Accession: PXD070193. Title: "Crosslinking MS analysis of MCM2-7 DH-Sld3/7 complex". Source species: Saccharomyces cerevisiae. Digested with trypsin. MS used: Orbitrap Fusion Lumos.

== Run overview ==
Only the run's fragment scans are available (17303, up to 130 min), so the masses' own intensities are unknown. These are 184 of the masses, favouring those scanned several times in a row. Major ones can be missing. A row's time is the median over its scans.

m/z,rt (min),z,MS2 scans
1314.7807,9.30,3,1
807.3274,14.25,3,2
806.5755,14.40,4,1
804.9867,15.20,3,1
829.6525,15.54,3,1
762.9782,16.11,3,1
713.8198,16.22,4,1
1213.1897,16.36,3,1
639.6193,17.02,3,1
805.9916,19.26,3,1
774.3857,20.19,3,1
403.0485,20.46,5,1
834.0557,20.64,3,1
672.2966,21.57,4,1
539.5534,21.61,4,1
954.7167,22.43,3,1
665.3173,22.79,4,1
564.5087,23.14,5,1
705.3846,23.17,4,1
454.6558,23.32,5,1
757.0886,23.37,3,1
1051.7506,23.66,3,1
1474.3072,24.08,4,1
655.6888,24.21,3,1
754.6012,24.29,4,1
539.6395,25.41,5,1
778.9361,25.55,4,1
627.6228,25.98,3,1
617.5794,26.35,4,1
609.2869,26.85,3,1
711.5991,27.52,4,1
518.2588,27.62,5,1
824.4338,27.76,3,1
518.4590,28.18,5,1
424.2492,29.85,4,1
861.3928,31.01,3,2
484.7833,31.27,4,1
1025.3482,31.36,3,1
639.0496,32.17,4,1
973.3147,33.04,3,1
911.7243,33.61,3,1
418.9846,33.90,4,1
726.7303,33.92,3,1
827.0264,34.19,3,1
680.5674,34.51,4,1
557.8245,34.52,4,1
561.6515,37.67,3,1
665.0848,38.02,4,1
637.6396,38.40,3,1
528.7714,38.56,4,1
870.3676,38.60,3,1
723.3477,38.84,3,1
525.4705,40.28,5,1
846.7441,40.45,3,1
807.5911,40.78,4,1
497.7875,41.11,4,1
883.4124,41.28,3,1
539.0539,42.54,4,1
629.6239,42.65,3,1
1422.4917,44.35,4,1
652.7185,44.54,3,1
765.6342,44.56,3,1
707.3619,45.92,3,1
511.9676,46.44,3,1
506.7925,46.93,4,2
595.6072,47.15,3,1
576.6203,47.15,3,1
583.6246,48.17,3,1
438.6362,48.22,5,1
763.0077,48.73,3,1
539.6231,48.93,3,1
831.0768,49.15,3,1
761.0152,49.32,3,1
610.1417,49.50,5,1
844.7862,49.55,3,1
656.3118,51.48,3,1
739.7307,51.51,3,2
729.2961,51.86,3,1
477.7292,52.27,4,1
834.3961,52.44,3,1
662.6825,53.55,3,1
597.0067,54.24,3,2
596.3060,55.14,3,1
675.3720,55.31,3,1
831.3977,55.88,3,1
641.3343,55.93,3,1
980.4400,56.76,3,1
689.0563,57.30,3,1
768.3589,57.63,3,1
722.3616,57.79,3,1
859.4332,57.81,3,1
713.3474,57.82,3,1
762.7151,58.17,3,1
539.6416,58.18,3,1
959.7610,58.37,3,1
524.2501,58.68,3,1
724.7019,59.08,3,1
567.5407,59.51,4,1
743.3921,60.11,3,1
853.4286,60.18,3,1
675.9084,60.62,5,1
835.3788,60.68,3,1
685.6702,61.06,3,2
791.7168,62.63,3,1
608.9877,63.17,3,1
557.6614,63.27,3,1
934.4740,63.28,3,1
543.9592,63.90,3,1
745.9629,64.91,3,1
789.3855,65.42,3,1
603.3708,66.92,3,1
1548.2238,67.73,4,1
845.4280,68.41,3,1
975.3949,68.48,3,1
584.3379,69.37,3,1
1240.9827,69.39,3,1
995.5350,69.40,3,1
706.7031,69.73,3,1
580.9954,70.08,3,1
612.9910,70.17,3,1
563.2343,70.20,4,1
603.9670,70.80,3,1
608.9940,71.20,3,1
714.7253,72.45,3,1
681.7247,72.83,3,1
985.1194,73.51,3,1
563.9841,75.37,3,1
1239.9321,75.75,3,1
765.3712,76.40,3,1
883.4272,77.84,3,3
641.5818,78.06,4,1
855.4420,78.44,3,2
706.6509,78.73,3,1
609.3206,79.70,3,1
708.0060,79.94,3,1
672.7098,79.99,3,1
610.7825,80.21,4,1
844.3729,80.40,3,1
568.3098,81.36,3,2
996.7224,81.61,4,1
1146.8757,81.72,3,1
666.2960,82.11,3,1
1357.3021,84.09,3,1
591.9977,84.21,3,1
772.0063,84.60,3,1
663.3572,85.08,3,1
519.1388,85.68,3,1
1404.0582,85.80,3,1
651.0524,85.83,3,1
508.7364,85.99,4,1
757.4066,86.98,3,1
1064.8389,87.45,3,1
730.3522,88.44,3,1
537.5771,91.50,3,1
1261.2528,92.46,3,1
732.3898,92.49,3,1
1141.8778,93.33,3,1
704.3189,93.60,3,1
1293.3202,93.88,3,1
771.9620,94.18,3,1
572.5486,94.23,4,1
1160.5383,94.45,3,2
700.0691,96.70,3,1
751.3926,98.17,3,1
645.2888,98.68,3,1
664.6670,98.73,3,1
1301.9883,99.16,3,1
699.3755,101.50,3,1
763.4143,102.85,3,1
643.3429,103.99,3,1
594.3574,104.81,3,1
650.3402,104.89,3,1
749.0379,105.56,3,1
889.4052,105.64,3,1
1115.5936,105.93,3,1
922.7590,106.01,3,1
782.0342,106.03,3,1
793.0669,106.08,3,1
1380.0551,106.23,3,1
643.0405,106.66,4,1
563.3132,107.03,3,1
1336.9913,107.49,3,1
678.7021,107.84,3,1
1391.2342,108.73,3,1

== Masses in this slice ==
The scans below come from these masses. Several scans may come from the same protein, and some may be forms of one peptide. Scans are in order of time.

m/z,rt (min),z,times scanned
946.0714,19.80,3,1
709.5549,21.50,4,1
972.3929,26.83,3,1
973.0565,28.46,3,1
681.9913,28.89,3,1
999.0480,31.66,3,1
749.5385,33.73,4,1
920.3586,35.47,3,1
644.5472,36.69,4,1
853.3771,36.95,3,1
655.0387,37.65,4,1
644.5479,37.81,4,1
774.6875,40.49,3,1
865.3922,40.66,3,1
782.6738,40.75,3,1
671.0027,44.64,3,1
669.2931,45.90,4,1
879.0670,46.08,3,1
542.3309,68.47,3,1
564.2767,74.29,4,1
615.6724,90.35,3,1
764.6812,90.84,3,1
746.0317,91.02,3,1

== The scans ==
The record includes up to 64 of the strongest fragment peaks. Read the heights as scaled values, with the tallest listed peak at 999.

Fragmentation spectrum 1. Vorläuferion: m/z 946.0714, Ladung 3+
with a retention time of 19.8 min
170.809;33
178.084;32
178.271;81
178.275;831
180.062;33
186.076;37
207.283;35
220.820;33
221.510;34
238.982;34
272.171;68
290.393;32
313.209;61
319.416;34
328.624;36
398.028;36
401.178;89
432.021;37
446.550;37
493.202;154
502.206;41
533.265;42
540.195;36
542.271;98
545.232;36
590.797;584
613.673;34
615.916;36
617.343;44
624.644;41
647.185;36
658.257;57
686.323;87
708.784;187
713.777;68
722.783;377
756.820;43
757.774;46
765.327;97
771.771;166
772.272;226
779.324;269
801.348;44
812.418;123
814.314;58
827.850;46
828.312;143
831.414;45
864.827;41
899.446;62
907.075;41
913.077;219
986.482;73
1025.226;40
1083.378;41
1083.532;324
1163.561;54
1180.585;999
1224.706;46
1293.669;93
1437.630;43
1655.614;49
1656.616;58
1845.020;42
Matched peaks: y6 (812.418) | y7 +S (899.446) | y8 +S (986.482) | y9 +P (1083.532) | y9^2 (542.271) | y10 +P (1180.585) | y10^2 (590.797) | y11 +L (1293.669) | b2 +RR (313.209) | b5 +EED (686.323) | b6 +D (801.348) | b6^2 (401.178) | b8 +S[Phospho]D (1083.378) | b12^2 (771.771) | b13 +L (1655.614) | b13^2 (828.312) | y9-18^2 (533.265) | y10-17 (1163.561) | b8-98^2 (493.202) | b11-98^2 (658.257) | b12-98^2 (722.783) | b13-98^2 (779.324) | b14-98^2 (827.850) | parent-98^3 (913.077) | b12^2 M+1 (772.272) | b13 M+1 (1656.616)
Interpretation: RREEDDS[Phospho]DSENELPPSSPQQHFR as its M+1 isotope
Match probability: 95%
Close rivals: RREEDDSDS[Phospho]ENELPPSSPQQHFR as its M+1 isotope, 5%
From: DNA replication licensing factor MCM2 (MCM2, P29469)

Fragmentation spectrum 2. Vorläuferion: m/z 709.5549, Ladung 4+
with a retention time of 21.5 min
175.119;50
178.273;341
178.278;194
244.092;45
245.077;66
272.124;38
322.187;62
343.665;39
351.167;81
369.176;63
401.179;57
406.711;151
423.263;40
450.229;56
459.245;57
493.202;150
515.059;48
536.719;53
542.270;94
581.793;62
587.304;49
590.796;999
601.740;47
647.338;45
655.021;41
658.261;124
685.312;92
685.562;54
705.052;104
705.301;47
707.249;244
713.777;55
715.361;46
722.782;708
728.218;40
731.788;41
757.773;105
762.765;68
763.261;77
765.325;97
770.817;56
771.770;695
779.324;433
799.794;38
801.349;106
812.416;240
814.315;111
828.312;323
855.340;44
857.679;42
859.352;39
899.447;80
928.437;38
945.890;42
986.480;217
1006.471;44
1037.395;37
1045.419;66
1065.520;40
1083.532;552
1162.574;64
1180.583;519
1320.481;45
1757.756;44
Matched peaks: y1 +R (175.119) | y2 +F (322.187) | y3 +H (459.245) | y4 +Q (587.304) | y5 +Q (715.361) | y6 +P (812.416) | y6^2 (406.711) | y7 +S (899.447) | y7^2 (450.229) | y8 +S (986.480) | y9 +P (1083.532) | y9^2 (542.270) | y10 +P (1180.583) | y10^2 (590.796) | y11^2 +L (647.338) | b5^2 (343.665) | b6 +D (801.349) | b6^2 (401.179) | b11^2 (707.249) | b12^2 +E (771.770) | b13^2 +L (828.312) | y9-18 (1065.520) | y10-18 (1162.574) | y10-18^2 (581.793) | b8-98^2 (493.202) | b9-98^2 (536.719) | b11-98^2 (658.261) | b12-98^2 (722.782) | b12-18^2 (762.765) | b12-17^2 (763.261) | b13-98^2 (779.324) | parent-18^4 (705.052) | parent-17^4 (705.301) | internal EN (244.092) | internal ED (245.077) | internal PSS (272.124) | internal PPSS (369.176)
Interpretation: RREEDDS[Phospho]DSENELPPSSPQQHFR
Match probability: 95%
From: DNA replication licensing factor MCM2 (MCM2, P29469)

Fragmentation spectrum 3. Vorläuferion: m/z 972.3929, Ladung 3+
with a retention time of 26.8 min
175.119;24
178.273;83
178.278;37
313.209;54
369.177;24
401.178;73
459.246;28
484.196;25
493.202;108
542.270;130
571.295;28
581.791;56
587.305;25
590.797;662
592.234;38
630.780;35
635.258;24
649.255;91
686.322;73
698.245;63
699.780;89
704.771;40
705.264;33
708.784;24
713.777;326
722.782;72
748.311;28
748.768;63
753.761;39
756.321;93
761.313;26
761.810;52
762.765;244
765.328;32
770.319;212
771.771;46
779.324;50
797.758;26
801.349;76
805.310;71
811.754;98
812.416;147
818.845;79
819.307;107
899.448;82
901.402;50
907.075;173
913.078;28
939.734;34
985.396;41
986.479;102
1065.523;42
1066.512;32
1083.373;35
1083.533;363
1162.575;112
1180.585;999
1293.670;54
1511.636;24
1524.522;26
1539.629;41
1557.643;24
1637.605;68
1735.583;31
Compared with scan 2, this peptide measures about 79.97 Da heavier. The peaks in common include that scan's y4, y6, y7, y8, y9, y9^2, y10 and y10^2. Shifted by that mass, divided by the ion's charge: that scan's b12^2 to 811.754.
Matched peaks: y1 +R (175.119) | y3 +HF (459.246) | y4 +Q (587.305) | y6 +PQ (812.416) | y7 +S (899.448) | y8 +S (986.479) | y9 +P (1083.533) | y9^2 (542.270) | y10 +P (1180.585) | y10^2 (590.797) | y11 +L (1293.670) | b2 +RR (313.209) | b4 +EE (571.295) | b5 +D (686.322) | b6 +D (801.349) | b6^2 (401.178) | b8 +S[Phospho]D (1083.373) | b12^2 (811.754) | b13 +L (1735.583) | y9-18 (1065.523) | y9-17 (1066.512) | y10-18 (1162.575) | y10-18^2 (581.791) | b8-98 (985.396) | b8-98^2 (493.202) | b11-98^2 (698.245) | b12-98 (1524.522) | b12-98^2 (762.765) | b13-98 (1637.605) | b13-98^2 (819.307) | parent-98^3 (939.734) | internal PPSS (369.177)
Interpretation: RREEDDS[Phospho]DS[Phospho]ENELPPSSPQQHFR
Match probability: 99%
From: DNA replication licensing factor MCM2 (MCM2, P29469)

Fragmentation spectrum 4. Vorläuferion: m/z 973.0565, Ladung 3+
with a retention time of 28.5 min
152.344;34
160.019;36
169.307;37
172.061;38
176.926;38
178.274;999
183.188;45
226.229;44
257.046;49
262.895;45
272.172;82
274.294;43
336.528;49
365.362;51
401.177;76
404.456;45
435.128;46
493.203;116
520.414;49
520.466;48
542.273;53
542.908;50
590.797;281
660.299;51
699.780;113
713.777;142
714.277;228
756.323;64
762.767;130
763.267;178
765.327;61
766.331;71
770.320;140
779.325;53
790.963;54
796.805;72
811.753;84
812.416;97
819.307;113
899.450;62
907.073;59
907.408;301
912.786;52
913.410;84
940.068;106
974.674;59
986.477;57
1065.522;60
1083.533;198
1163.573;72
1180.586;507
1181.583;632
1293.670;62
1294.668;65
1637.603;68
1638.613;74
Matched peaks: y6 (812.416) | y7 +S (899.450) | y8 +S (986.477) | y9 +P (1083.533) | y9^2 (542.273) | y10 +P (1180.586) | y10^2 (590.797) | y11 +L (1293.670) | b6^2 (401.177) | b12^2 (811.753) | y9-18 (1065.522) | b8-98^2 (493.203) | b12-98^2 (762.767) | b13-98 (1637.603) | b13-98^2 (819.307) | b12-98^2 M+1 (763.267) | y10 M+1 (1181.583) | y11 M+1 (1294.668) | b13-98 M+1 (1638.613)
Interpretation: RREEDDS[Phospho]DS[Phospho]ENELPPSSPQQHFR as its M+2 isotope
Match probability: 90%
From: DNA replication licensing factor MCM2 (MCM2, P29469)

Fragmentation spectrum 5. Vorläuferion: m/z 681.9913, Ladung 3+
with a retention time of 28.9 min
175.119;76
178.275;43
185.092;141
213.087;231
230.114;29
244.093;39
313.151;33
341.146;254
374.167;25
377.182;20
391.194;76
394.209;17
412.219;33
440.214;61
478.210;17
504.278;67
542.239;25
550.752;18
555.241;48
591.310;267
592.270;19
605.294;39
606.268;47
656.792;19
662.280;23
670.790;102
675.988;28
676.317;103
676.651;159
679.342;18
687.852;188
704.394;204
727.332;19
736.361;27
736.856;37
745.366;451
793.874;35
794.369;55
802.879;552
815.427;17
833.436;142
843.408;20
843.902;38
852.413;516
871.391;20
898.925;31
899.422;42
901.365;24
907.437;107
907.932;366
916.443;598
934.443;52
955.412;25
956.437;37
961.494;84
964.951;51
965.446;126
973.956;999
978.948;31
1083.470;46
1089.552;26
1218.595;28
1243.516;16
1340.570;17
Matched peaks: y1 +R (175.119) | y3 +SE (391.194) | y4 +L (504.278) | y5 +S (591.310) | y6 +L (704.394) | y7 +E (833.436) | y8 +Q (961.494) | y9 +Q (1089.552) | y10 +E (1218.595) | y11^2 +R (687.852) | y12^2 +D (745.366) | y13^2 +D (802.879) | y14^2 +V (852.413) | y15^2 +Q (916.443) | y16^2 +D (973.956) | b2 +PD (213.087) | b3 +Q (341.146) | b4 +V (440.214) | b5 +D (555.241) | b8 +DRE (955.412) | b8^2 (478.210) | b9 +Q (1083.470) | b9^2 (542.239) | b10^2 +Q (606.268) | b11 +E (1340.570) | b11^2 (670.790) | b12^2 +L (727.332) | y3-17 (374.167) | y7-18 (815.427) | y11-17^2 (679.342) | y12-18^2 (736.361) | y12-17^2 (736.856) | y13-18^2 (793.874) | y13-17^2 (794.369) | y14-18^2 (843.408) | y14-17^2 (843.902) | y15-18^2 (907.437) | y15-17^2 (907.932) | y16-18^2 (964.951) | y16-17^2 (965.446) | b11-17^2 (662.280) | a2 (185.092) | a3 (313.151) | a4 (412.219) | parent-18^3 (675.988) | parent-17^3 (676.317) | internal DQ (244.093) | parent-17^3 M+1 (676.651)
Interpretation: PDQVDDREQQELSLSER
Match probability: 99%
From: DNA replication licensing factor MCM2 (MCM2, P29469)

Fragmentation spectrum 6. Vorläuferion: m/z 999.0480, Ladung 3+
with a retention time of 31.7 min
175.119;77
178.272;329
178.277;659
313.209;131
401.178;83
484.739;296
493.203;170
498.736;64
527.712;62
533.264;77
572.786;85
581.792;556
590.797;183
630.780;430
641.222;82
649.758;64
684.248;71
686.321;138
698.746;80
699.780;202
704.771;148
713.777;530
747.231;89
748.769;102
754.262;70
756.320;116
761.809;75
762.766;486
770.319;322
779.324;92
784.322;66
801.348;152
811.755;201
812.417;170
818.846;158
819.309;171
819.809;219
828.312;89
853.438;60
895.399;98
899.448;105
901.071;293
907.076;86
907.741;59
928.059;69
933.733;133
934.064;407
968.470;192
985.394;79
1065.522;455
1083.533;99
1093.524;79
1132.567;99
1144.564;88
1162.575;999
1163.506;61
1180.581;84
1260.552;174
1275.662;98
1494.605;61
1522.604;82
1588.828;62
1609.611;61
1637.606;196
Relative to scan 3, the neutral mass is about 79.97 Da heavier. Shared peaks include that scan's b2, b5, b6, b6^2, b12^2, y1, y6 and y7. Moved by the same mass, divided by the ion's charge: that scan's y9 to 1163.506, y10 to 1260.552, y10^2 to 630.780.
Matched peaks: y1 +R (175.119) | y6 (812.417) | y7 +S (899.448) | y9 +PS[Phospho] (1163.506) | y10 +P (1260.552) | y10^2 (630.780) | b2 +RR (313.209) | b5 +EED (686.321) | b6 +D (801.348) | b6^2 (401.178) | b11^2 (747.231) | b12^2 +E (811.755) | y8-98 (968.470) | y8-98^2 (484.739) | y9-98 (1065.522) | y9-98^2 (533.264) | y10-98 (1162.575) | y10-98^2 (581.792) | y11-98 (1275.662) | b6-17 (784.322) | b8-98 (985.394) | b8-98^2 (493.203) | b10-98^2 (641.222) | b12-98^2 (762.766) | b13-98 (1637.606) | b13-98^2 (819.309) | b13-98^2 M+1 (819.809)
Interpretation: RREEDDS[Phospho]DS[Phospho]ENELPPS[Phospho]SPQQHFR
Match probability: 75%
Close rivals: RREEDDS[Phospho]DS[Phospho]ENELPPSS[Phospho]PQQHFR, 20%
From: DNA replication licensing factor MCM2 (MCM2, P29469)

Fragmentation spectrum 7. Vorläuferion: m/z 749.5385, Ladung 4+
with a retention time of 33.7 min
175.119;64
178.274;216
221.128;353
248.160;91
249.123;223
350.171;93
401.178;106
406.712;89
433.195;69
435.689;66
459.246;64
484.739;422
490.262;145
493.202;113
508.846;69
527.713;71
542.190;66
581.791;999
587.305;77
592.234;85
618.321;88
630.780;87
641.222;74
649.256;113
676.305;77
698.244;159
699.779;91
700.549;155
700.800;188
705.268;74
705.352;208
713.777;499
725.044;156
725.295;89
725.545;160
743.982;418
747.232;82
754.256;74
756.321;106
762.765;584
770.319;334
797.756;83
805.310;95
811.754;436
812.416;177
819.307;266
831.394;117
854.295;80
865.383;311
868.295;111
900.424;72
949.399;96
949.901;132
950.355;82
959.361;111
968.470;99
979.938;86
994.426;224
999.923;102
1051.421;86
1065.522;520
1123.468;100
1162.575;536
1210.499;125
Compared with scan 3, this peptide measures about 79.97 Da heavier. Shared peaks include scan 3's b6^2, b12^2, y1, y3, y4 and y6. Shifted by that mass, divided by the ion's charge: scan 3's y10^2 to 630.780.
Matched peaks: y1 +R (175.119) | y3 +HF (459.246) | y4 +Q (587.305) | y6 +PQ (812.416) | y6^2 (406.712) | y10^2 (630.780) | b6^2 (401.178) | b8^2 +S[Phospho]D (542.190) | b11^2 +S[Phospho]EN (747.232) | b12^2 +E (811.754) | b13^2 +L (868.295) | y8-98 (968.470) | y8-98^2 (484.739) | y9-98 (1065.522) | y10-98 (1162.575) | y10-98^2 (581.791) | b7-98^2 (435.689) | b8-98^2 (493.202) | b10-98^2 (641.222) | b11-98^2 (698.244) | b12-98^2 (762.765) | b13-98^2 (819.307) | parent-98^4 (725.044) | parent-98^4 M+1 (725.295) | parent-98^4 M+2 (725.545)
Interpretation: RREEDDS[Phospho]DS[Phospho]ENELPPSS[Phospho]PQQHFR
Match probability: 80%
Close rivals: RREEDDS[Phospho]DS[Phospho]ENELPPS[Phospho]SPQQHFR, 20%
From: DNA replication licensing factor MCM2 (MCM2, P29469)

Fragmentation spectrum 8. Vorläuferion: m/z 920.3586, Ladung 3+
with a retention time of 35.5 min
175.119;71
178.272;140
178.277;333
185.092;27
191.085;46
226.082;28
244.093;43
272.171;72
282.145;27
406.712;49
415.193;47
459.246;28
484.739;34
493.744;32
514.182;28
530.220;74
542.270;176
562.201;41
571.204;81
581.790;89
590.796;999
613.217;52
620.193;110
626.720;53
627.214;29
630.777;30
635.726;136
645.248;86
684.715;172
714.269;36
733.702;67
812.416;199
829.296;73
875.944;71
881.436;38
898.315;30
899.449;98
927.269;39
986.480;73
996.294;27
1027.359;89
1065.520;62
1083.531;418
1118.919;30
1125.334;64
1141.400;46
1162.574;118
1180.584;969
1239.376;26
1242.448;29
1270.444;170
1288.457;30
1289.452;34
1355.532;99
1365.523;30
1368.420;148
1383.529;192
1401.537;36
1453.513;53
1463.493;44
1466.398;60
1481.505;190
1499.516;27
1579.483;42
Against scan 2, this peptide measures about 76.14 Da lighter. The peaks in common include scan 2's y6, y6^2, y7, y8, y9, y9^2, y10 and y10^2. Shifted by that mass, divided by the ion's charge: that scan's b12^2 to 733.702 (b11^2 here).
Matched peaks: y1 +R (175.119) | y3 +HF (459.246) | y6 +PQQ (812.416) | y6^2 (406.712) | y7 +S (899.449) | y8 +S (986.480) | y8^2 (493.744) | y9 +P (1083.531) | y9^2 (542.270) | y10 +P (1180.584) | y10^2 (590.796) | b3 +REE (415.193) | b4 +D (530.220) | b5 +D (645.248) | b7 +S[Phospho]D (927.269) | b11 (1466.398) | b11^2 (733.702) | b12 +L (1579.483) | y7-18 (881.436) | y8-18^2 (484.739) | y9-18 (1065.520) | y10-18 (1162.574) | y10-18^2 (581.790) | b6-98 (714.269) | b7-98 (829.296) | b8-98 (996.294) | b9-98 (1125.334) | b10-98 (1239.376) | b10-98^2 (620.193) | b11-98 (1368.420) | b11-98^2 (684.715) | b12-98 (1481.505) | internal PS (185.092) | internal EN-18 (226.082) | internal EN (244.093) | internal PPS (282.145)
Interpretation: REEDDS[Phospho]DS[Phospho]ENELPPSSPQQHFR
Match probability: 99%
From: DNA replication licensing factor MCM2 (MCM2, P29469)

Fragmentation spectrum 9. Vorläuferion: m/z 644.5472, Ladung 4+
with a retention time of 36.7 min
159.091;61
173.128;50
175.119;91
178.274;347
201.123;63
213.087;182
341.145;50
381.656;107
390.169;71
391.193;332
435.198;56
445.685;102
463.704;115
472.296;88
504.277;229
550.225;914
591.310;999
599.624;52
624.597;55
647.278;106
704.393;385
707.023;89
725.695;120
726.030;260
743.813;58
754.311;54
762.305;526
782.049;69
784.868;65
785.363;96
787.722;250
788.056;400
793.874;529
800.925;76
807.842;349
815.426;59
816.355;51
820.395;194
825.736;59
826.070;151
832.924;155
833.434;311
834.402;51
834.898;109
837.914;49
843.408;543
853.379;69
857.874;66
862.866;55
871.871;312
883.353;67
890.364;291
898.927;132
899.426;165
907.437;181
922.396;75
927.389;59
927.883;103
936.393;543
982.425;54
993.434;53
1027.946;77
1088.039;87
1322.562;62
Matched peaks: y1 +R (175.119) | y3 +SE (391.193) | y4 +L (504.277) | y5 +S (591.310) | y6 +L (704.393) | y7 +E (833.434) | y13^2 (793.874) | y14^2 +V (843.408) | y15^2 +Q (907.437) | b3 +DRY (435.198) | b4 +D (550.225) | b5 +P (647.278) | b6 +D (762.305) | b6^2 (381.656) | b7 +Q (890.364) | b7^2 (445.685) | b12^2 (743.813) | b13^2 +Q (807.842) | b14^2 +Q (871.871) | b15^2 +E (936.393) | b15^3 (624.597) | y7-18 (815.426) | y13-18^2 (784.868) | y13-17^2 (785.363) | y14-18^2 (834.402) | y14-17^2 (834.898) | y15-17^2 (898.927) | b14-18^2 (862.866) | b15-18^2 (927.389) | b15-17^2 (927.883) | b17-17^2 (1027.946) | internal LS-28 (173.128) | internal LS (201.123) | internal DP (213.087) | internal PDQ (341.145) | y15-17^2 M+1 (899.426)
Interpretation: DRYDPDQVD[Dehydrated]DREQQELSLSER
Match probability: 35%
Close rivals: DRYDPDQVDD[Dehydrated]REQQELSLSER, 35%; DRYDPDQVDDRE[Dehydrated]QQELSLSER, 20%
From: DNA replication licensing factor MCM2 (MCM2, P29469)

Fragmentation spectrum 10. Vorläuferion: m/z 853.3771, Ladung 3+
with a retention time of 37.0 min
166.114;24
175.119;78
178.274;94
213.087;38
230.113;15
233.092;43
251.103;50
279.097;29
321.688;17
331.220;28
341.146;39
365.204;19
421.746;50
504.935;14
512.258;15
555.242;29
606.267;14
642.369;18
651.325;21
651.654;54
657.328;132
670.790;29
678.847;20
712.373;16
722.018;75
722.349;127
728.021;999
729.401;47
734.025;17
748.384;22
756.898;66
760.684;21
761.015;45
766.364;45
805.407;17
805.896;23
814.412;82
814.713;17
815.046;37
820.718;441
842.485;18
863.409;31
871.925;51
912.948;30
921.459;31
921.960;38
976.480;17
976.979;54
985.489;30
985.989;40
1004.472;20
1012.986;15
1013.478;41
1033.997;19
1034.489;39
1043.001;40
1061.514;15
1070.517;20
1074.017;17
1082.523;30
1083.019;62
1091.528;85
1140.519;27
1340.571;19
Matched peaks: y1 +R (175.119) | y2 +R (331.220) | y2^2 (166.114) | y12^2 (805.896) | y13^2 +D (863.409) | y16^2 +QVD (1034.489) | y18^2 +PD (1140.519) | y18^3 (760.684) | b2 +YD (279.097) | y5-98 (642.369) | y5-98^2 (321.688) | y6-98 (729.401) | y6-98^2 (365.204) | y7-98 (842.485) | y7-98^2 (421.746) | y11-98^2 (678.847) | y12-98^2 (756.898) | y13-98^2 (814.412) | y14-98^2 (871.925) | y15-98^2 (921.459) | y16-98^2 (985.489) | y17-98^2 (1043.001) | y18-98^2 (1091.528) | a2 (251.103) | parent-98^3 (820.718) | internal PDQ (341.146) | internal PDQVD (555.242) | y18^3 M+1 (761.015) | y15-98^2 M+1 (921.960) | y16-98^2 M+1 (985.989)
Interpretation: YDPDQVDDREQQELSLS[Phospho]ERR
Match probability: 90%
Close rivals: YDPDQVDDREQQELS[Phospho]LSERR, 10%
From: DNA replication licensing factor MCM2 (MCM2, P29469)

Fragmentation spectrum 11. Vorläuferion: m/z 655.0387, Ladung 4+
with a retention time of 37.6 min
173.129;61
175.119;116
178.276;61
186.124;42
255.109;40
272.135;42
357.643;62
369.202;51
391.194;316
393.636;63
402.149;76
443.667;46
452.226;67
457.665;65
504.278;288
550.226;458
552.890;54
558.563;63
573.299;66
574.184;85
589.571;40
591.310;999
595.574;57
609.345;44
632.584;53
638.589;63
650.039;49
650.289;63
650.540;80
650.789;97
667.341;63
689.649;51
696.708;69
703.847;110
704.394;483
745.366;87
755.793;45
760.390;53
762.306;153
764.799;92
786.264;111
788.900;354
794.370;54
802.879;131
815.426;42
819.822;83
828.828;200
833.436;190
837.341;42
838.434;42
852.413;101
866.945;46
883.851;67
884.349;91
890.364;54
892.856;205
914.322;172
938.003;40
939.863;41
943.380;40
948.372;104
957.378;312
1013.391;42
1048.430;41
Relative to scan 5, this peptide measures about 573.17 Da heavier. Shared peaks include that scan's y3, y4, y5, y6, y7, y12^2, y13^2 and y14^2. Shifted by that mass, divided by the ion's charge: scan 5's b2 to 786.264 (b6 here), b3 to 914.322 (b7 here), b4 to 1013.391 (b8 here), b8^2 to 764.799 (b12^2 here), b9^2 to 828.828 (b13^2 here).
Matched peaks: y1 +R (175.119) | y3 +SE (391.194) | y4 +L (504.278) | y5 +S (591.310) | y6 +L (704.394) | y7 +E (833.436) | y12^2 (745.366) | y13^2 +D (802.879) | y14^2 +V (852.413) | b2 +DR (272.135) | b4 +YD (550.226) | b6 +PD[Cation:Al] (786.264) | b6^2 (393.636) | b7 +Q (914.322) | b7^2 (457.665) | b8 +V (1013.391) | b12^2 (764.799) | b13^2 +Q (828.828) | b13^3 (552.890) | b14^2 +Q (892.856) | b14^3 (595.574) | b15^2 +E (957.378) | b15^3 (638.589) | y5-18 (573.299) | y7-18 (815.426) | y13-17^2 (794.370) | b2-17 (255.109) | b12-18^2 (755.793) | b13-18^2 (819.822) | b14-18^2 (883.851) | b14-17^2 (884.349) | b15-18^2 (948.372) | b17-18^2 (1048.430) | parent-18^4 (650.540) | parent-17^4 (650.789)
Interpretation: DRYDPDQVDDREQQELSLSER and an aluminium ion in place of three protons (+23.958 Da), position not fixed by the fragments
Match probability: 90%
From: DNA replication licensing factor MCM2 (MCM2, P29469)

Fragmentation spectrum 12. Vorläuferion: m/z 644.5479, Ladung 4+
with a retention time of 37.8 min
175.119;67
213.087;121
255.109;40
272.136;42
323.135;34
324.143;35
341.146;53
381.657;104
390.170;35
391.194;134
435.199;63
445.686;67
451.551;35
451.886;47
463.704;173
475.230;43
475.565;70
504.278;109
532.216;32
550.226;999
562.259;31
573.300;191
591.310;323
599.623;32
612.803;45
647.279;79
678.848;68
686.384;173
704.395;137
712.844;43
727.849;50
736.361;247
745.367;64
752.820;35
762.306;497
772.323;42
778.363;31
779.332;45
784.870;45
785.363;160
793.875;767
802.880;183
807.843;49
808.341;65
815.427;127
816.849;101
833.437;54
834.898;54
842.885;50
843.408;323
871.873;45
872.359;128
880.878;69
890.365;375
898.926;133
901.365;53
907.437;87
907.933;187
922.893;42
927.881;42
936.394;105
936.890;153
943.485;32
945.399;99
Relative to scan 11, this peptide measures about 41.96 Da lighter. Recurring here: scan 11's b2, b4, y1, y3, y4, y5 and y6. Shifted by that mass, divided by the ion's charge: scan 11's b15^2 to 936.394.
Matched peaks: y1 +R (175.119) | y3 +SE (391.194) | y4 +L (504.278) | y5 +S (591.310) | y6 +L (704.395) | y7 +E[Dehydrated] (815.427) | y8 +Q (943.485) | y11^2 +REQ (678.848) | y12^2 +D (736.361) | y13^2 +D (793.875) | y14^2 +V (843.408) | y15^2 +Q (907.437) | b2 +DR (272.136) | b3 +Y (435.199) | b4 +D (550.226) | b5 +P (647.279) | b5^2 (324.143) | b6 +D (762.306) | b6^2 (381.657) | b7 +Q (890.365) | b7^2 (445.686) | b12^2 (752.820) | b13^2 +Q (816.849) | b14^2 +Q (880.878) | b15^2 +E[Dehydrated] (936.394) | y5-18 (573.300) | y6-18 (686.384) | y12-17^2 (727.849) | y13-18^2 (784.870) | y13-17^2 (785.363) | y14-17^2 (834.898) | y15-17^2 (898.926) | b2-17 (255.109) | b4-18 (532.216) | b7-18 (872.359) | b13-18^2 (807.843) | b13-17^2 (808.341) | b14-18^2 (871.873) | b15-17^2 (927.881) | internal DP (213.087) | internal PDQ (341.146) | y15^2 M+1 (907.933) | b15^2 M+1 (936.890)
Interpretation: DRYDPDQVDDREQQE[Dehydrated]LSLSER
Match probability: 50%
Close rivals: DRYDPDQVDDREQQELS[Dehydrated]LSER, 25%; DRYDPDQVDDRE[Dehydrated]QQELSLSER, 10%
From: DNA replication licensing factor MCM2 (MCM2, P29469)

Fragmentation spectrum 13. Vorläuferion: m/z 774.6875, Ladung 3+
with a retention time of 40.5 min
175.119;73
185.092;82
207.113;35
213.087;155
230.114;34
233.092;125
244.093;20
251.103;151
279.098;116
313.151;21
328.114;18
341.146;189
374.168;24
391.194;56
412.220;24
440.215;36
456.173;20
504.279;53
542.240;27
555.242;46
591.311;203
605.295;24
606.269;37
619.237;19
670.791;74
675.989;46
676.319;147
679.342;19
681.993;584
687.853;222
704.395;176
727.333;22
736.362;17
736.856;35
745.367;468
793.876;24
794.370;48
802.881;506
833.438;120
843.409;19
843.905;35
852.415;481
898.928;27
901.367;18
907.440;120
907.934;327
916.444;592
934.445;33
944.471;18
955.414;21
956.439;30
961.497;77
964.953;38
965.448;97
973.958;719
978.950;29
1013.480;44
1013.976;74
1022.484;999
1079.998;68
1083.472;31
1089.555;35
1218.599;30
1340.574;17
Compared with scan 5, the neutral mass is about 278.09 Da heavier. Recurring here: that scan's y9, y10, y11^2, y12^2, y13^2, y14^2, y15^2 and y16^2. Moved by the same mass: that scan's b3 to 619.237 (b5 here).
Matched peaks: y1 +R (175.119) | y3 +SE (391.194) | y4 +L (504.279) | y5 +S (591.311) | y6 +L (704.395) | y7 +E (833.438) | y8 +Q (961.497) | y9 +Q (1089.555) | y10 +E (1218.599) | y11^2 +R (687.853) | y12^2 +D (745.367) | y13^2 +D (802.881) | y14^2 +V (852.415) | y15^2 +Q (916.444) | y16^2 +D (973.958) | y17^2 +P (1022.484) | y17^3 (681.993) | y18^2 +D (1079.998) | b2 +YD (279.098) | b5 +PDQ (619.237) | y3-17 (374.168) | y8-17 (944.471) | y11-17^2 (679.342) | y12-18^2 (736.362) | y12-17^2 (736.856) | y13-18^2 (793.876) | y13-17^2 (794.370) | y14-18^2 (843.409) | y14-17^2 (843.905) | y15-18^2 (907.440) | y15-17^2 (907.934) | y16-18^2 (964.953) | y16-17^2 (965.448) | y17-18^2 (1013.480) | y17-17^2 (1013.976) | a2 (251.103) | internal DP-28 (185.092) | internal DP (213.087) | internal DQ (244.093) | internal DPD (328.114) | internal PDQ (341.146) | internal PDQV (440.215) | internal DPDQ (456.173) | internal PDQVD (555.242)
Interpretation: YDPDQVDDREQQELSLSER
Match probability: 99%
From: DNA replication licensing factor MCM2 (MCM2, P29469)

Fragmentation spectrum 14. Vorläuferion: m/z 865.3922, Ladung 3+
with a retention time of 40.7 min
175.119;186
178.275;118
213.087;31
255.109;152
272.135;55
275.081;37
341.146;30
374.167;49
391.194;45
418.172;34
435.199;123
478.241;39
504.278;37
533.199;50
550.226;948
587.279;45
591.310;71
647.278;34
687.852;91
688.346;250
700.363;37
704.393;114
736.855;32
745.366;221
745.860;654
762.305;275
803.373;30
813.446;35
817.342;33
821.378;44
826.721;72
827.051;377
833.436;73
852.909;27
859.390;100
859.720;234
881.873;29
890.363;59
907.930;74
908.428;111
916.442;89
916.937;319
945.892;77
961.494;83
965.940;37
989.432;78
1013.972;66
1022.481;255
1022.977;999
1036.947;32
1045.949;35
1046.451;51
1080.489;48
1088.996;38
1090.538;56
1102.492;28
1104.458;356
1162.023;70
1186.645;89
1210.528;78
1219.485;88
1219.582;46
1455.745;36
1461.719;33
Against scan 11, this peptide measures about 22.97 Da lighter. Shared peaks include scan 11's b2, b4, y1, y3, y4, y5, y6 and y7. Moved by the same mass, divided by the ion's charge: that scan's b13^2 to 817.342, b15^2 to 945.892.
Matched peaks: y1 +R (175.119) | y3 +SE (391.194) | y4 +L (504.278) | y5 +S (591.310) | y6 +L (704.393) | y7 +E (833.436) | y8 +Q (961.494) | y9 +Q[Deamidated] (1090.538) | y10 +E (1219.582) | y11^2 +R (688.346) | y12^2 +D (745.860) | y13^2 +D (803.373) | y14^2 +V (852.909) | y15^2 +Q (916.937) | y17^2 +PD (1022.977) | y18^2 +D (1080.489) | y19^2 +Y (1162.023) | y20^3 +R (827.051) | b2 +DR (272.135) | b3 +Y (435.199) | b4 +D (550.226) | b5 +P (647.278) | b6 +D (762.305) | b7 +Q (890.363) | b8 +V (989.432) | b9 +D (1104.458) | b10 +D (1219.485) | b13^2 +REQ[Deamidated] (817.342) | b15^2 +QE (945.892) | b17^2 +LS (1045.949) | b18^2 +L (1102.492) | b20^2 +SE (1210.528) | y3-17 (374.167) | y12-18^2 (736.855) | y15-18^2 (907.930) | y15-17^2 (908.428) | y16-17^2 (965.940) | y17-18^2 (1013.972) | b2-17 (255.109) | b3-17 (418.172) | b4-17 (533.199) | b17-18^2 (1036.947) | parent-18^3 (859.390) | parent-17^3 (859.720) | internal DP (213.087) | internal PDQ (341.146) | b17^2 M+1 (1046.451)
Interpretation: DRYDPDQVDDREQ[Deamidated]QELSLSER
Match probability: 99%
From: DNA replication licensing factor MCM2 (MCM2, P29469)

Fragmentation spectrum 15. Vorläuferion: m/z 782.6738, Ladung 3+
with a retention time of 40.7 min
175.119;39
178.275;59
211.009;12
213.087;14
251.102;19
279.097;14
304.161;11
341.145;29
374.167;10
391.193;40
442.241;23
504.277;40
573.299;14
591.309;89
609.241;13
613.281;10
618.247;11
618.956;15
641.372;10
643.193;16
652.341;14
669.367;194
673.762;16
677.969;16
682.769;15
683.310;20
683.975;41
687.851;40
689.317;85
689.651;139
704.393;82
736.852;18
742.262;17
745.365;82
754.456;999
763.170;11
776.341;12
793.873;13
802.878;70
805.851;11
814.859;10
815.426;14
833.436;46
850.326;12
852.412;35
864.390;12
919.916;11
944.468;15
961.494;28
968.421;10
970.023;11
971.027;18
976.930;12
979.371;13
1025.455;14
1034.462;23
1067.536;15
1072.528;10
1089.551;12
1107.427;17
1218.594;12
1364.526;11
Against scan 13, this peptide measures about 23.96 Da heavier. The peaks in common include that scan's y7, y8, y9, y10, y11^2, y12^2, y13^2 and y14^2. Shifted by that mass, divided by the ion's charge: that scan's b5 to 643.193, y17^2 to 1034.462.
Matched peaks: y1 +R (175.119) | y2 +E (304.161) | y3 +S (391.193) | y4 +L (504.277) | y5 +S (591.309) | y6 +L (704.393) | y7 +E (833.436) | y8 +Q (961.494) | y9 +Q (1089.551) | y10 +E (1218.594) | y11^2 +R (687.851) | y12^2 +D (745.365) | y13^2 +D (802.878) | y14^2 +V (852.412) | y17^2 +PD[Cation:Al]Q (1034.462) | b2 +YD (279.097) | b5 +PD[Cation:Al]Q (643.193) | b6 +V (742.262) | y3-17 (374.167) | y5-18 (573.299) | y7-18 (815.426) | y8-17 (944.468) | y9-17 (1072.528) | y12-17^2 (736.852) | y13-18^2 (793.873) | y16-18^2 (976.930) | y17-18^2 (1025.455) | a2 (251.102)
Interpretation: YDPDQVDDREQQELSLSER and an aluminium ion in place of three protons (+23.958 Da), position not fixed by the fragments
Match probability: 90%
From: DNA replication licensing factor MCM2 (MCM2, P29469)

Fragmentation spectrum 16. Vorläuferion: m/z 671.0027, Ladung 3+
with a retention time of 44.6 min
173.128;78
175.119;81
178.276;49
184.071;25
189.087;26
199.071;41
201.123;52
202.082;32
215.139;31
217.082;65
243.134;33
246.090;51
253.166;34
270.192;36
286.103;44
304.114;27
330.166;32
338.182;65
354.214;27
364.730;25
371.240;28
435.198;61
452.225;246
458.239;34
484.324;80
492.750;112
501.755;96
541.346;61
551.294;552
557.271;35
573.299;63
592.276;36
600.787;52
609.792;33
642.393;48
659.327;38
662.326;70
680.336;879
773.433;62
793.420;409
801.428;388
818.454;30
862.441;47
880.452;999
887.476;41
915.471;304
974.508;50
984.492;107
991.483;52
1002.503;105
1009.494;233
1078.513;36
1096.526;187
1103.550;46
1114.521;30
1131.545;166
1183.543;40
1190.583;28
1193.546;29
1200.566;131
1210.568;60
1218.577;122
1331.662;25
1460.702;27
Matched peaks: y1 +R (175.119) | y2 +Y (338.182) | y3 +N (452.225) | y4 +V (551.294) | y5 +E (680.336) | y6 +L (793.420) | y7 +S (880.452) | y8 +E (1009.494) | y9 +S (1096.526) | y10 +N (1210.568) | b2 +IR (270.192) | b3 +T (371.240) | b4 +L (484.324) | b5 +G (541.346) | b7 +EM (801.428) | b8 +N (915.471) | b8^2 (458.239) | b9 +S (1002.503) | b9^2 (501.755) | b10 +E (1131.545) | b11 +S (1218.577) | b11^2 (609.792) | b12 +L (1331.662) | b13 +E (1460.702) | y3-17 (435.198) | y5-18 (662.326) | y7-18 (862.441) | y8-18 (991.483) | y9-18 (1078.513) | y10-17 (1193.546) | b2-17 (253.166) | b3-17 (354.214) | b9-18 (984.492) | b9-18^2 (492.750) | b10-17 (1114.521) | b10-18^2 (557.271) | b11-18 (1200.566) | b11-18^2 (600.787) | a7 (773.433) | a8 (887.476) | a9 (974.508) | a10 (1103.550) | a11 (1190.583) | internal SL-28 (173.128) | internal NS-18 (184.071) | internal SE-28 (189.087) | internal SE-18 (199.071) | internal SL (201.123) | internal NS (202.082) | internal TL (215.139) | internal SE (217.082) | internal LE (243.134) | internal MN (246.090) | internal SES-18 (286.103) | internal SES (304.114) | internal ESL (330.166)
Interpretation: IRTLGEMNSESLEVNYR
Match probability: 99%
From: DNA replication licensing factor MCM2 (MCM2, P29469)

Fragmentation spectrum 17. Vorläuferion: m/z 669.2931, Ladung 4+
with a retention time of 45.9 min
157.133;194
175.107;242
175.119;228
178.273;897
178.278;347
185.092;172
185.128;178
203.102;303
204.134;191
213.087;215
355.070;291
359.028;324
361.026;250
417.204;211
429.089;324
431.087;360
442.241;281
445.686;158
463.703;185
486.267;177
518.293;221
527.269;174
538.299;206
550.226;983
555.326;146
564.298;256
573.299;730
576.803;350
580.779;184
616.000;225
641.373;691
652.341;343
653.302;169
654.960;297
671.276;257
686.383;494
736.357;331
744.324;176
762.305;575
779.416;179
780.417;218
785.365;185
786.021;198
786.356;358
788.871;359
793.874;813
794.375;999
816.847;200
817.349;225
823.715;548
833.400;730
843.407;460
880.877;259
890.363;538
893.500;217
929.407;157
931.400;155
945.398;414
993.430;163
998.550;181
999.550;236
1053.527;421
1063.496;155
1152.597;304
Matched peaks: y1 +R (175.119) | y5 (671.276) | b4 (550.226) | b6 +PD (762.305) | b7 +Q (890.363) | b7^2 (445.686) | b13^2 (816.847) | b14^2 +Q (880.877) | b15^2 +E (945.398) | y4-98 (486.267) | y5-98 (573.299) | y6-98 (686.383) | y12-98^2 (736.357) | y13-98^2 (793.874) | y14-98^2 (843.407) | b16-17^2 (993.430) | y13-98^2 M+1 (794.375) | b13^2 M+1 (817.349)
Interpretation: DRYDPDQVDDREQQELSLS[Phospho]ER as its M+1 isotope
Match probability: 80%
Close rivals: DRYDPDQVDDREQQELS[Phospho]LSER as its M+1 isotope, 20%
From: DNA replication licensing factor MCM2 (MCM2, P29469)

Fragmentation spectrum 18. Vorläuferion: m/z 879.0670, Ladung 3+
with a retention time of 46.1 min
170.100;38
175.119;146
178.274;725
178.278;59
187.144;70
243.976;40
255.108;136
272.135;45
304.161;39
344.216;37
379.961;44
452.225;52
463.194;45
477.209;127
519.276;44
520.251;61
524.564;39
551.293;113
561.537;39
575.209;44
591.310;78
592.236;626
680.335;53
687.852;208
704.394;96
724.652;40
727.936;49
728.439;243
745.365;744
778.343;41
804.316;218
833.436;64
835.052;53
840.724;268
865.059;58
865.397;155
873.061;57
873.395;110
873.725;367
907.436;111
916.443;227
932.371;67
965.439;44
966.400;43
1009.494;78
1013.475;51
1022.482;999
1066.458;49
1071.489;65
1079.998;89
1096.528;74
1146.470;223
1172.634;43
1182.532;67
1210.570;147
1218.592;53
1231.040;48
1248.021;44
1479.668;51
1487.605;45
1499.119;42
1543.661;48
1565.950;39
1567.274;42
Matched peaks: none
Interpretation: not identified

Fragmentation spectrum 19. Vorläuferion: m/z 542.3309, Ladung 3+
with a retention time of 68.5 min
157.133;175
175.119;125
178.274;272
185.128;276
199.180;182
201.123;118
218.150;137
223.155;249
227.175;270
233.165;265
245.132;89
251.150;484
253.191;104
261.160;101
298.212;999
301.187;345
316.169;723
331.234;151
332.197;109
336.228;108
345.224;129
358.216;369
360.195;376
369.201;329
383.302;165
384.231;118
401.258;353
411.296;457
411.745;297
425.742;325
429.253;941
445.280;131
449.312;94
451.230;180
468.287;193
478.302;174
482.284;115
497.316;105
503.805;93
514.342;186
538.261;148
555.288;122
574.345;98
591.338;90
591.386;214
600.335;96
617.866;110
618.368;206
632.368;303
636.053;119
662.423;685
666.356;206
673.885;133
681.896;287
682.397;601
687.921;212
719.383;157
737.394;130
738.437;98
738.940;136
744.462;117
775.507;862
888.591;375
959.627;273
Matched peaks: y2 +AK (218.150) | y3 +L (331.234) | y4 +F (478.302) | y5 +L (591.386) | y6 +A (662.423) | y7 +L (775.507) | y8 +I (888.591) | y9 +A (959.627) | y13^2 (687.921) | y14^2 +L (744.462) | b2 +HL (251.150) | b4 +AE (451.230) | b5 +S (538.261) | b6 +K (666.356) | b7 +A (737.394) | b7^2 (369.201) | b8^2 +I (425.742) | b9^2 +L (482.284) | b11^2 +AL (574.345) | y2-17 (201.123) | b7-18 (719.383) | b7-18^2 (360.195) | a2 (223.155) | internal AIL (298.212) | internal ALF (332.197) | internal ILAL (411.296) | internal LALF (445.280)
Interpretation: HLAESKAILALFLAK
Match probability: 99%
From: DNA replication licensing factor MCM2 (MCM2, P29469)

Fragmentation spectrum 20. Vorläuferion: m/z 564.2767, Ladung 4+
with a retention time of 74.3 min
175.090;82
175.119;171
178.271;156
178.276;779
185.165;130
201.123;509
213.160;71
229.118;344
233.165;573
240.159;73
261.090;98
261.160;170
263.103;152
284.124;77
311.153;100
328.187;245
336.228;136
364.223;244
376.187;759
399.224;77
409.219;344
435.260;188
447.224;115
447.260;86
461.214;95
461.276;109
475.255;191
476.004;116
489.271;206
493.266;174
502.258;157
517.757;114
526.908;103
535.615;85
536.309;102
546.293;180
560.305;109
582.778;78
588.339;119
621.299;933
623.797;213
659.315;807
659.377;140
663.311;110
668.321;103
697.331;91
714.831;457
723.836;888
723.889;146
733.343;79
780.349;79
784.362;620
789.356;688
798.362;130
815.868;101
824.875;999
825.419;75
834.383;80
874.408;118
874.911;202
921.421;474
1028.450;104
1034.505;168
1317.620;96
Matched peaks: y1 +R (175.119) | y3 +YA (409.219) | y5 +PD (621.299) | y5^2 (311.153) | y6 +Y (784.362) | y7 +H (921.421) | y7^2 (461.214) | y8 +L (1034.505) | y8^2 (517.757) | y11^2 +ATE (668.321) | y13^2 +ME (798.362) | b2 +IF (261.160) | b3 +D (376.187) | b4 +L (489.271) | b5 +V (588.339) | b6 +A (659.377) | y10-18^2 (623.797) | y11-18 (1317.620) | y11-18^2 (659.315) | y12-18^2 (723.836) | y13-18^2 (789.356) | y14-18^2 (824.875) | y15-18^2 (874.408) | a2 (233.165) | a4 (461.276) | internal LV-28 (185.165) | internal DL-28 (201.123) | internal LV (213.160) | internal DL (229.118) | internal ME (261.090) | internal FD (263.103) | internal DLV (328.187) | internal DLVA (399.224) | internal FDLV (475.255) | y15-18^2 M+1 (874.911)
Interpretation: IFDLVAMEATELHYPDYAR
Match probability: 99%
From: DNA replication licensing factor MCM2 (MCM2, P29469)

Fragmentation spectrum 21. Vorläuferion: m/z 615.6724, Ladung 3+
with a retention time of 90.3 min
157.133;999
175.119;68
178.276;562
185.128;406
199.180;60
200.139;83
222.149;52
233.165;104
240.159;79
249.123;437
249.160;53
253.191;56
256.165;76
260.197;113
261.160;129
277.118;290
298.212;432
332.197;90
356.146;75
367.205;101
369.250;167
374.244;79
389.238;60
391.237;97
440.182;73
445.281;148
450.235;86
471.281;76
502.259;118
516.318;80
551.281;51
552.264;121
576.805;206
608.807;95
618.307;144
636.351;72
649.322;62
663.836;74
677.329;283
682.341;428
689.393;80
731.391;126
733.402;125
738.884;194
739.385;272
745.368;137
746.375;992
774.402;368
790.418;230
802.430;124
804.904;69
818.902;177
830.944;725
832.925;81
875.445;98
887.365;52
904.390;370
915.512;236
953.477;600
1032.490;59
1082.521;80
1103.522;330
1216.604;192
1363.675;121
Matched peaks: y2 +LK (260.197) | y7 (904.390) | y8 +K (1032.490) | y9 +A (1103.522) | y9^2 (552.264) | y10 +L (1216.604) | y10^2 (608.807) | y11 +F (1363.675) | y11^2 (682.341) | y12^2 +L (738.884) | y13^2 +A (774.402) | y14^2 +L (830.944) | b2 +AI (185.128) | b3 +L (298.212) | b4 +A (369.250) | y7-17 (887.365) | y10-64^2 (576.805) | a2 (157.133) | internal AK (200.139) | internal LF-28 (233.165) | internal LF (261.160) | internal ALF (332.197) | internal LFL (374.244) | internal LALF (445.281) | y12^2 M+1 (739.385)
Interpretation: AILALFLAKC[Carbamidomethyl]PE[Dehydrated]EM[Oxidation]LK
Match probability: 35%
Close rivals: AILALFLAKC[Carbamidomethyl]PEE[Dehydrated]M[Oxidation]LK, 35%; AILALFLAKC[Carbamidomethyl]P[Oxidation]E[Dehydrated]EMLK, 20%
From: DNA replication licensing factor MCM2 (MCM2, P29469)

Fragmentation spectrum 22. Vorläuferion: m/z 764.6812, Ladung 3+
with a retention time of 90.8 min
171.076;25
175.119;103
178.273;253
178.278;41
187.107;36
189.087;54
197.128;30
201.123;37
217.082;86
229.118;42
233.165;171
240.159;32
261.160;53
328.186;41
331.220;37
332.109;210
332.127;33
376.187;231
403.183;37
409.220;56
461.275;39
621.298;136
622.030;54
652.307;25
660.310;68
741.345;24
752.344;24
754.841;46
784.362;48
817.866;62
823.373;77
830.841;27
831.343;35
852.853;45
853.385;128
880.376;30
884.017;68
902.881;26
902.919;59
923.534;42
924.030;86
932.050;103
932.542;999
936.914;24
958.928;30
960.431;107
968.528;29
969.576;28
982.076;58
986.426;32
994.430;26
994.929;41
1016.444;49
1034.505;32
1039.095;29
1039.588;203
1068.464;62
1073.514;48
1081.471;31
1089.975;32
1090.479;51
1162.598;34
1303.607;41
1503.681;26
Against scan 20, this peptide measures about 37.94 Da heavier. The peaks in common include scan 20's b2, b3, y1, y3, y5, y6 and y8.
Matched peaks: y1 +R (175.119) | y3 +YA (409.220) | y5 +PD (621.298) | y6 +Y (784.362) | y8 +LH (1034.505) | y14^2 (852.853) | y16^2 +LV (958.928) | y17^2 +D (1016.444) | y18^2 +F (1089.975) | b2 +IF (261.160) | b3 +D (376.187) | b13^2 (754.841) | y18-17^2 (1081.471) | a2 (233.165) | internal DLV (328.186) | y18^2 M+1 (1090.479)
Interpretation: IFDLVAMEATELHYPDYAR with a calcium ion in place of two protons (+37.947 Da); the site is not settled
Match probability: 90%
From: DNA replication licensing factor MCM2 (MCM2, P29469)

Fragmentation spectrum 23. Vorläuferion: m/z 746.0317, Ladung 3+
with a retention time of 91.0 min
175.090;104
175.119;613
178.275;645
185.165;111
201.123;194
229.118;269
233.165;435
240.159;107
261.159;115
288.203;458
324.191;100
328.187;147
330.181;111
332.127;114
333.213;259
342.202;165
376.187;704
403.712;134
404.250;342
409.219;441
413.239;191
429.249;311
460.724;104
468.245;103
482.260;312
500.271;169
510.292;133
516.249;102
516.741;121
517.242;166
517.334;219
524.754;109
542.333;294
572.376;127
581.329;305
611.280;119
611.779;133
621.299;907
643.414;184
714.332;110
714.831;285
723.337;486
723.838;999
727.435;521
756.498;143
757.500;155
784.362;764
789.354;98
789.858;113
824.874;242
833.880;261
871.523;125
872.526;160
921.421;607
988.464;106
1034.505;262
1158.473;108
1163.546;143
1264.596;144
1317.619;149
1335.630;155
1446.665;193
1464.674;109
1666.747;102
Matched peaks: none
Interpretation: unknown

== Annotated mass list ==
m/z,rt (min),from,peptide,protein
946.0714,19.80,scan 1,RREEDDS[Phospho]DSENELPPSSPQQHFR as its M+1 isotope (site uncertain),MCM2
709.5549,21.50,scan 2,RREEDDS[Phospho]DSENELPPSSPQQHFR,MCM2
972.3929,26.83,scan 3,RREEDDS[Phospho]DS[Phospho]ENELPPSSPQQHFR,MCM2
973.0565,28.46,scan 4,RREEDDS[Phospho]DS[Phospho]ENELPPSSPQQHFR as its M+2 isotope,MCM2
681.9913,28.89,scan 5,PDQVDDREQQELSLSER,MCM2
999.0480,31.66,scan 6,RREEDDS[Phospho]DS[Phospho]ENELPPS[Phospho]SPQQHFR (site uncertain),MCM2
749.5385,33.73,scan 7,RREEDDS[Phospho]DS[Phospho]ENELPPSS[Phospho]PQQHFR (site uncertain),MCM2
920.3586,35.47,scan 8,REEDDS[Phospho]DS[Phospho]ENELPPSSPQQHFR,MCM2
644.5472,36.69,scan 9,DRYDPDQVD[Dehydrated]DREQQELSLSER (site uncertain),MCM2
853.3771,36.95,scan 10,YDPDQVDDREQQELSLS[Phospho]ERR (site uncertain),MCM2
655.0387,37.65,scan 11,DRYDPDQVDDREQQELSLSER with an aluminium ion in place of three protons (+23.958 Da); the site is not settled,MCM2
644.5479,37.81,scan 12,DRYDPDQVDDREQQE[Dehydrated]LSLSER (site uncertain),MCM2
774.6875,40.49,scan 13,YDPDQVDDREQQELSLSER,MCM2
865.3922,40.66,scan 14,DRYDPDQVDDREQ[Deamidated]QELSLSER,MCM2
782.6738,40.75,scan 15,"YDPDQVDDREQQELSLSER, carrying an aluminium ion in place of three protons (+23.958 Da) at an undetermined site",MCM2
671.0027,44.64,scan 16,IRTLGEMNSESLEVNYR,MCM2
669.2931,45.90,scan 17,DRYDPDQVDDREQQELSLS[Phospho]ER as its M+1 isotope (site uncertain),MCM2
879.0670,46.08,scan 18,unassigned,-
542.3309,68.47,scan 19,HLAESKAILALFLAK,MCM2
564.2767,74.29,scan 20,IFDLVAMEATELHYPDYAR,MCM2
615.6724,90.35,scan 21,AILALFLAKC[Carbamidomethyl]PE[Dehydrated]EM[Oxidation]LK (site uncertain),MCM2
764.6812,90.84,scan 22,IFDLVAMEATELHYPDYAR + a calcium ion in place of two protons (+37.947 Da) (site open),MCM2
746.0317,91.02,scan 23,unassigned,-

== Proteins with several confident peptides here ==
- Scans 1, 2, 3, 4, 5, 6, 7, 8, 9, 10, 11, 12, 13, 14, 15, 16, 17, 19, 20, 21 and 22: 10 peptides of DNA replication licensing factor MCM2 (MCM2, P29469). These scans cover residues 8-30, 89-110 and 231-288 of its 868 residues.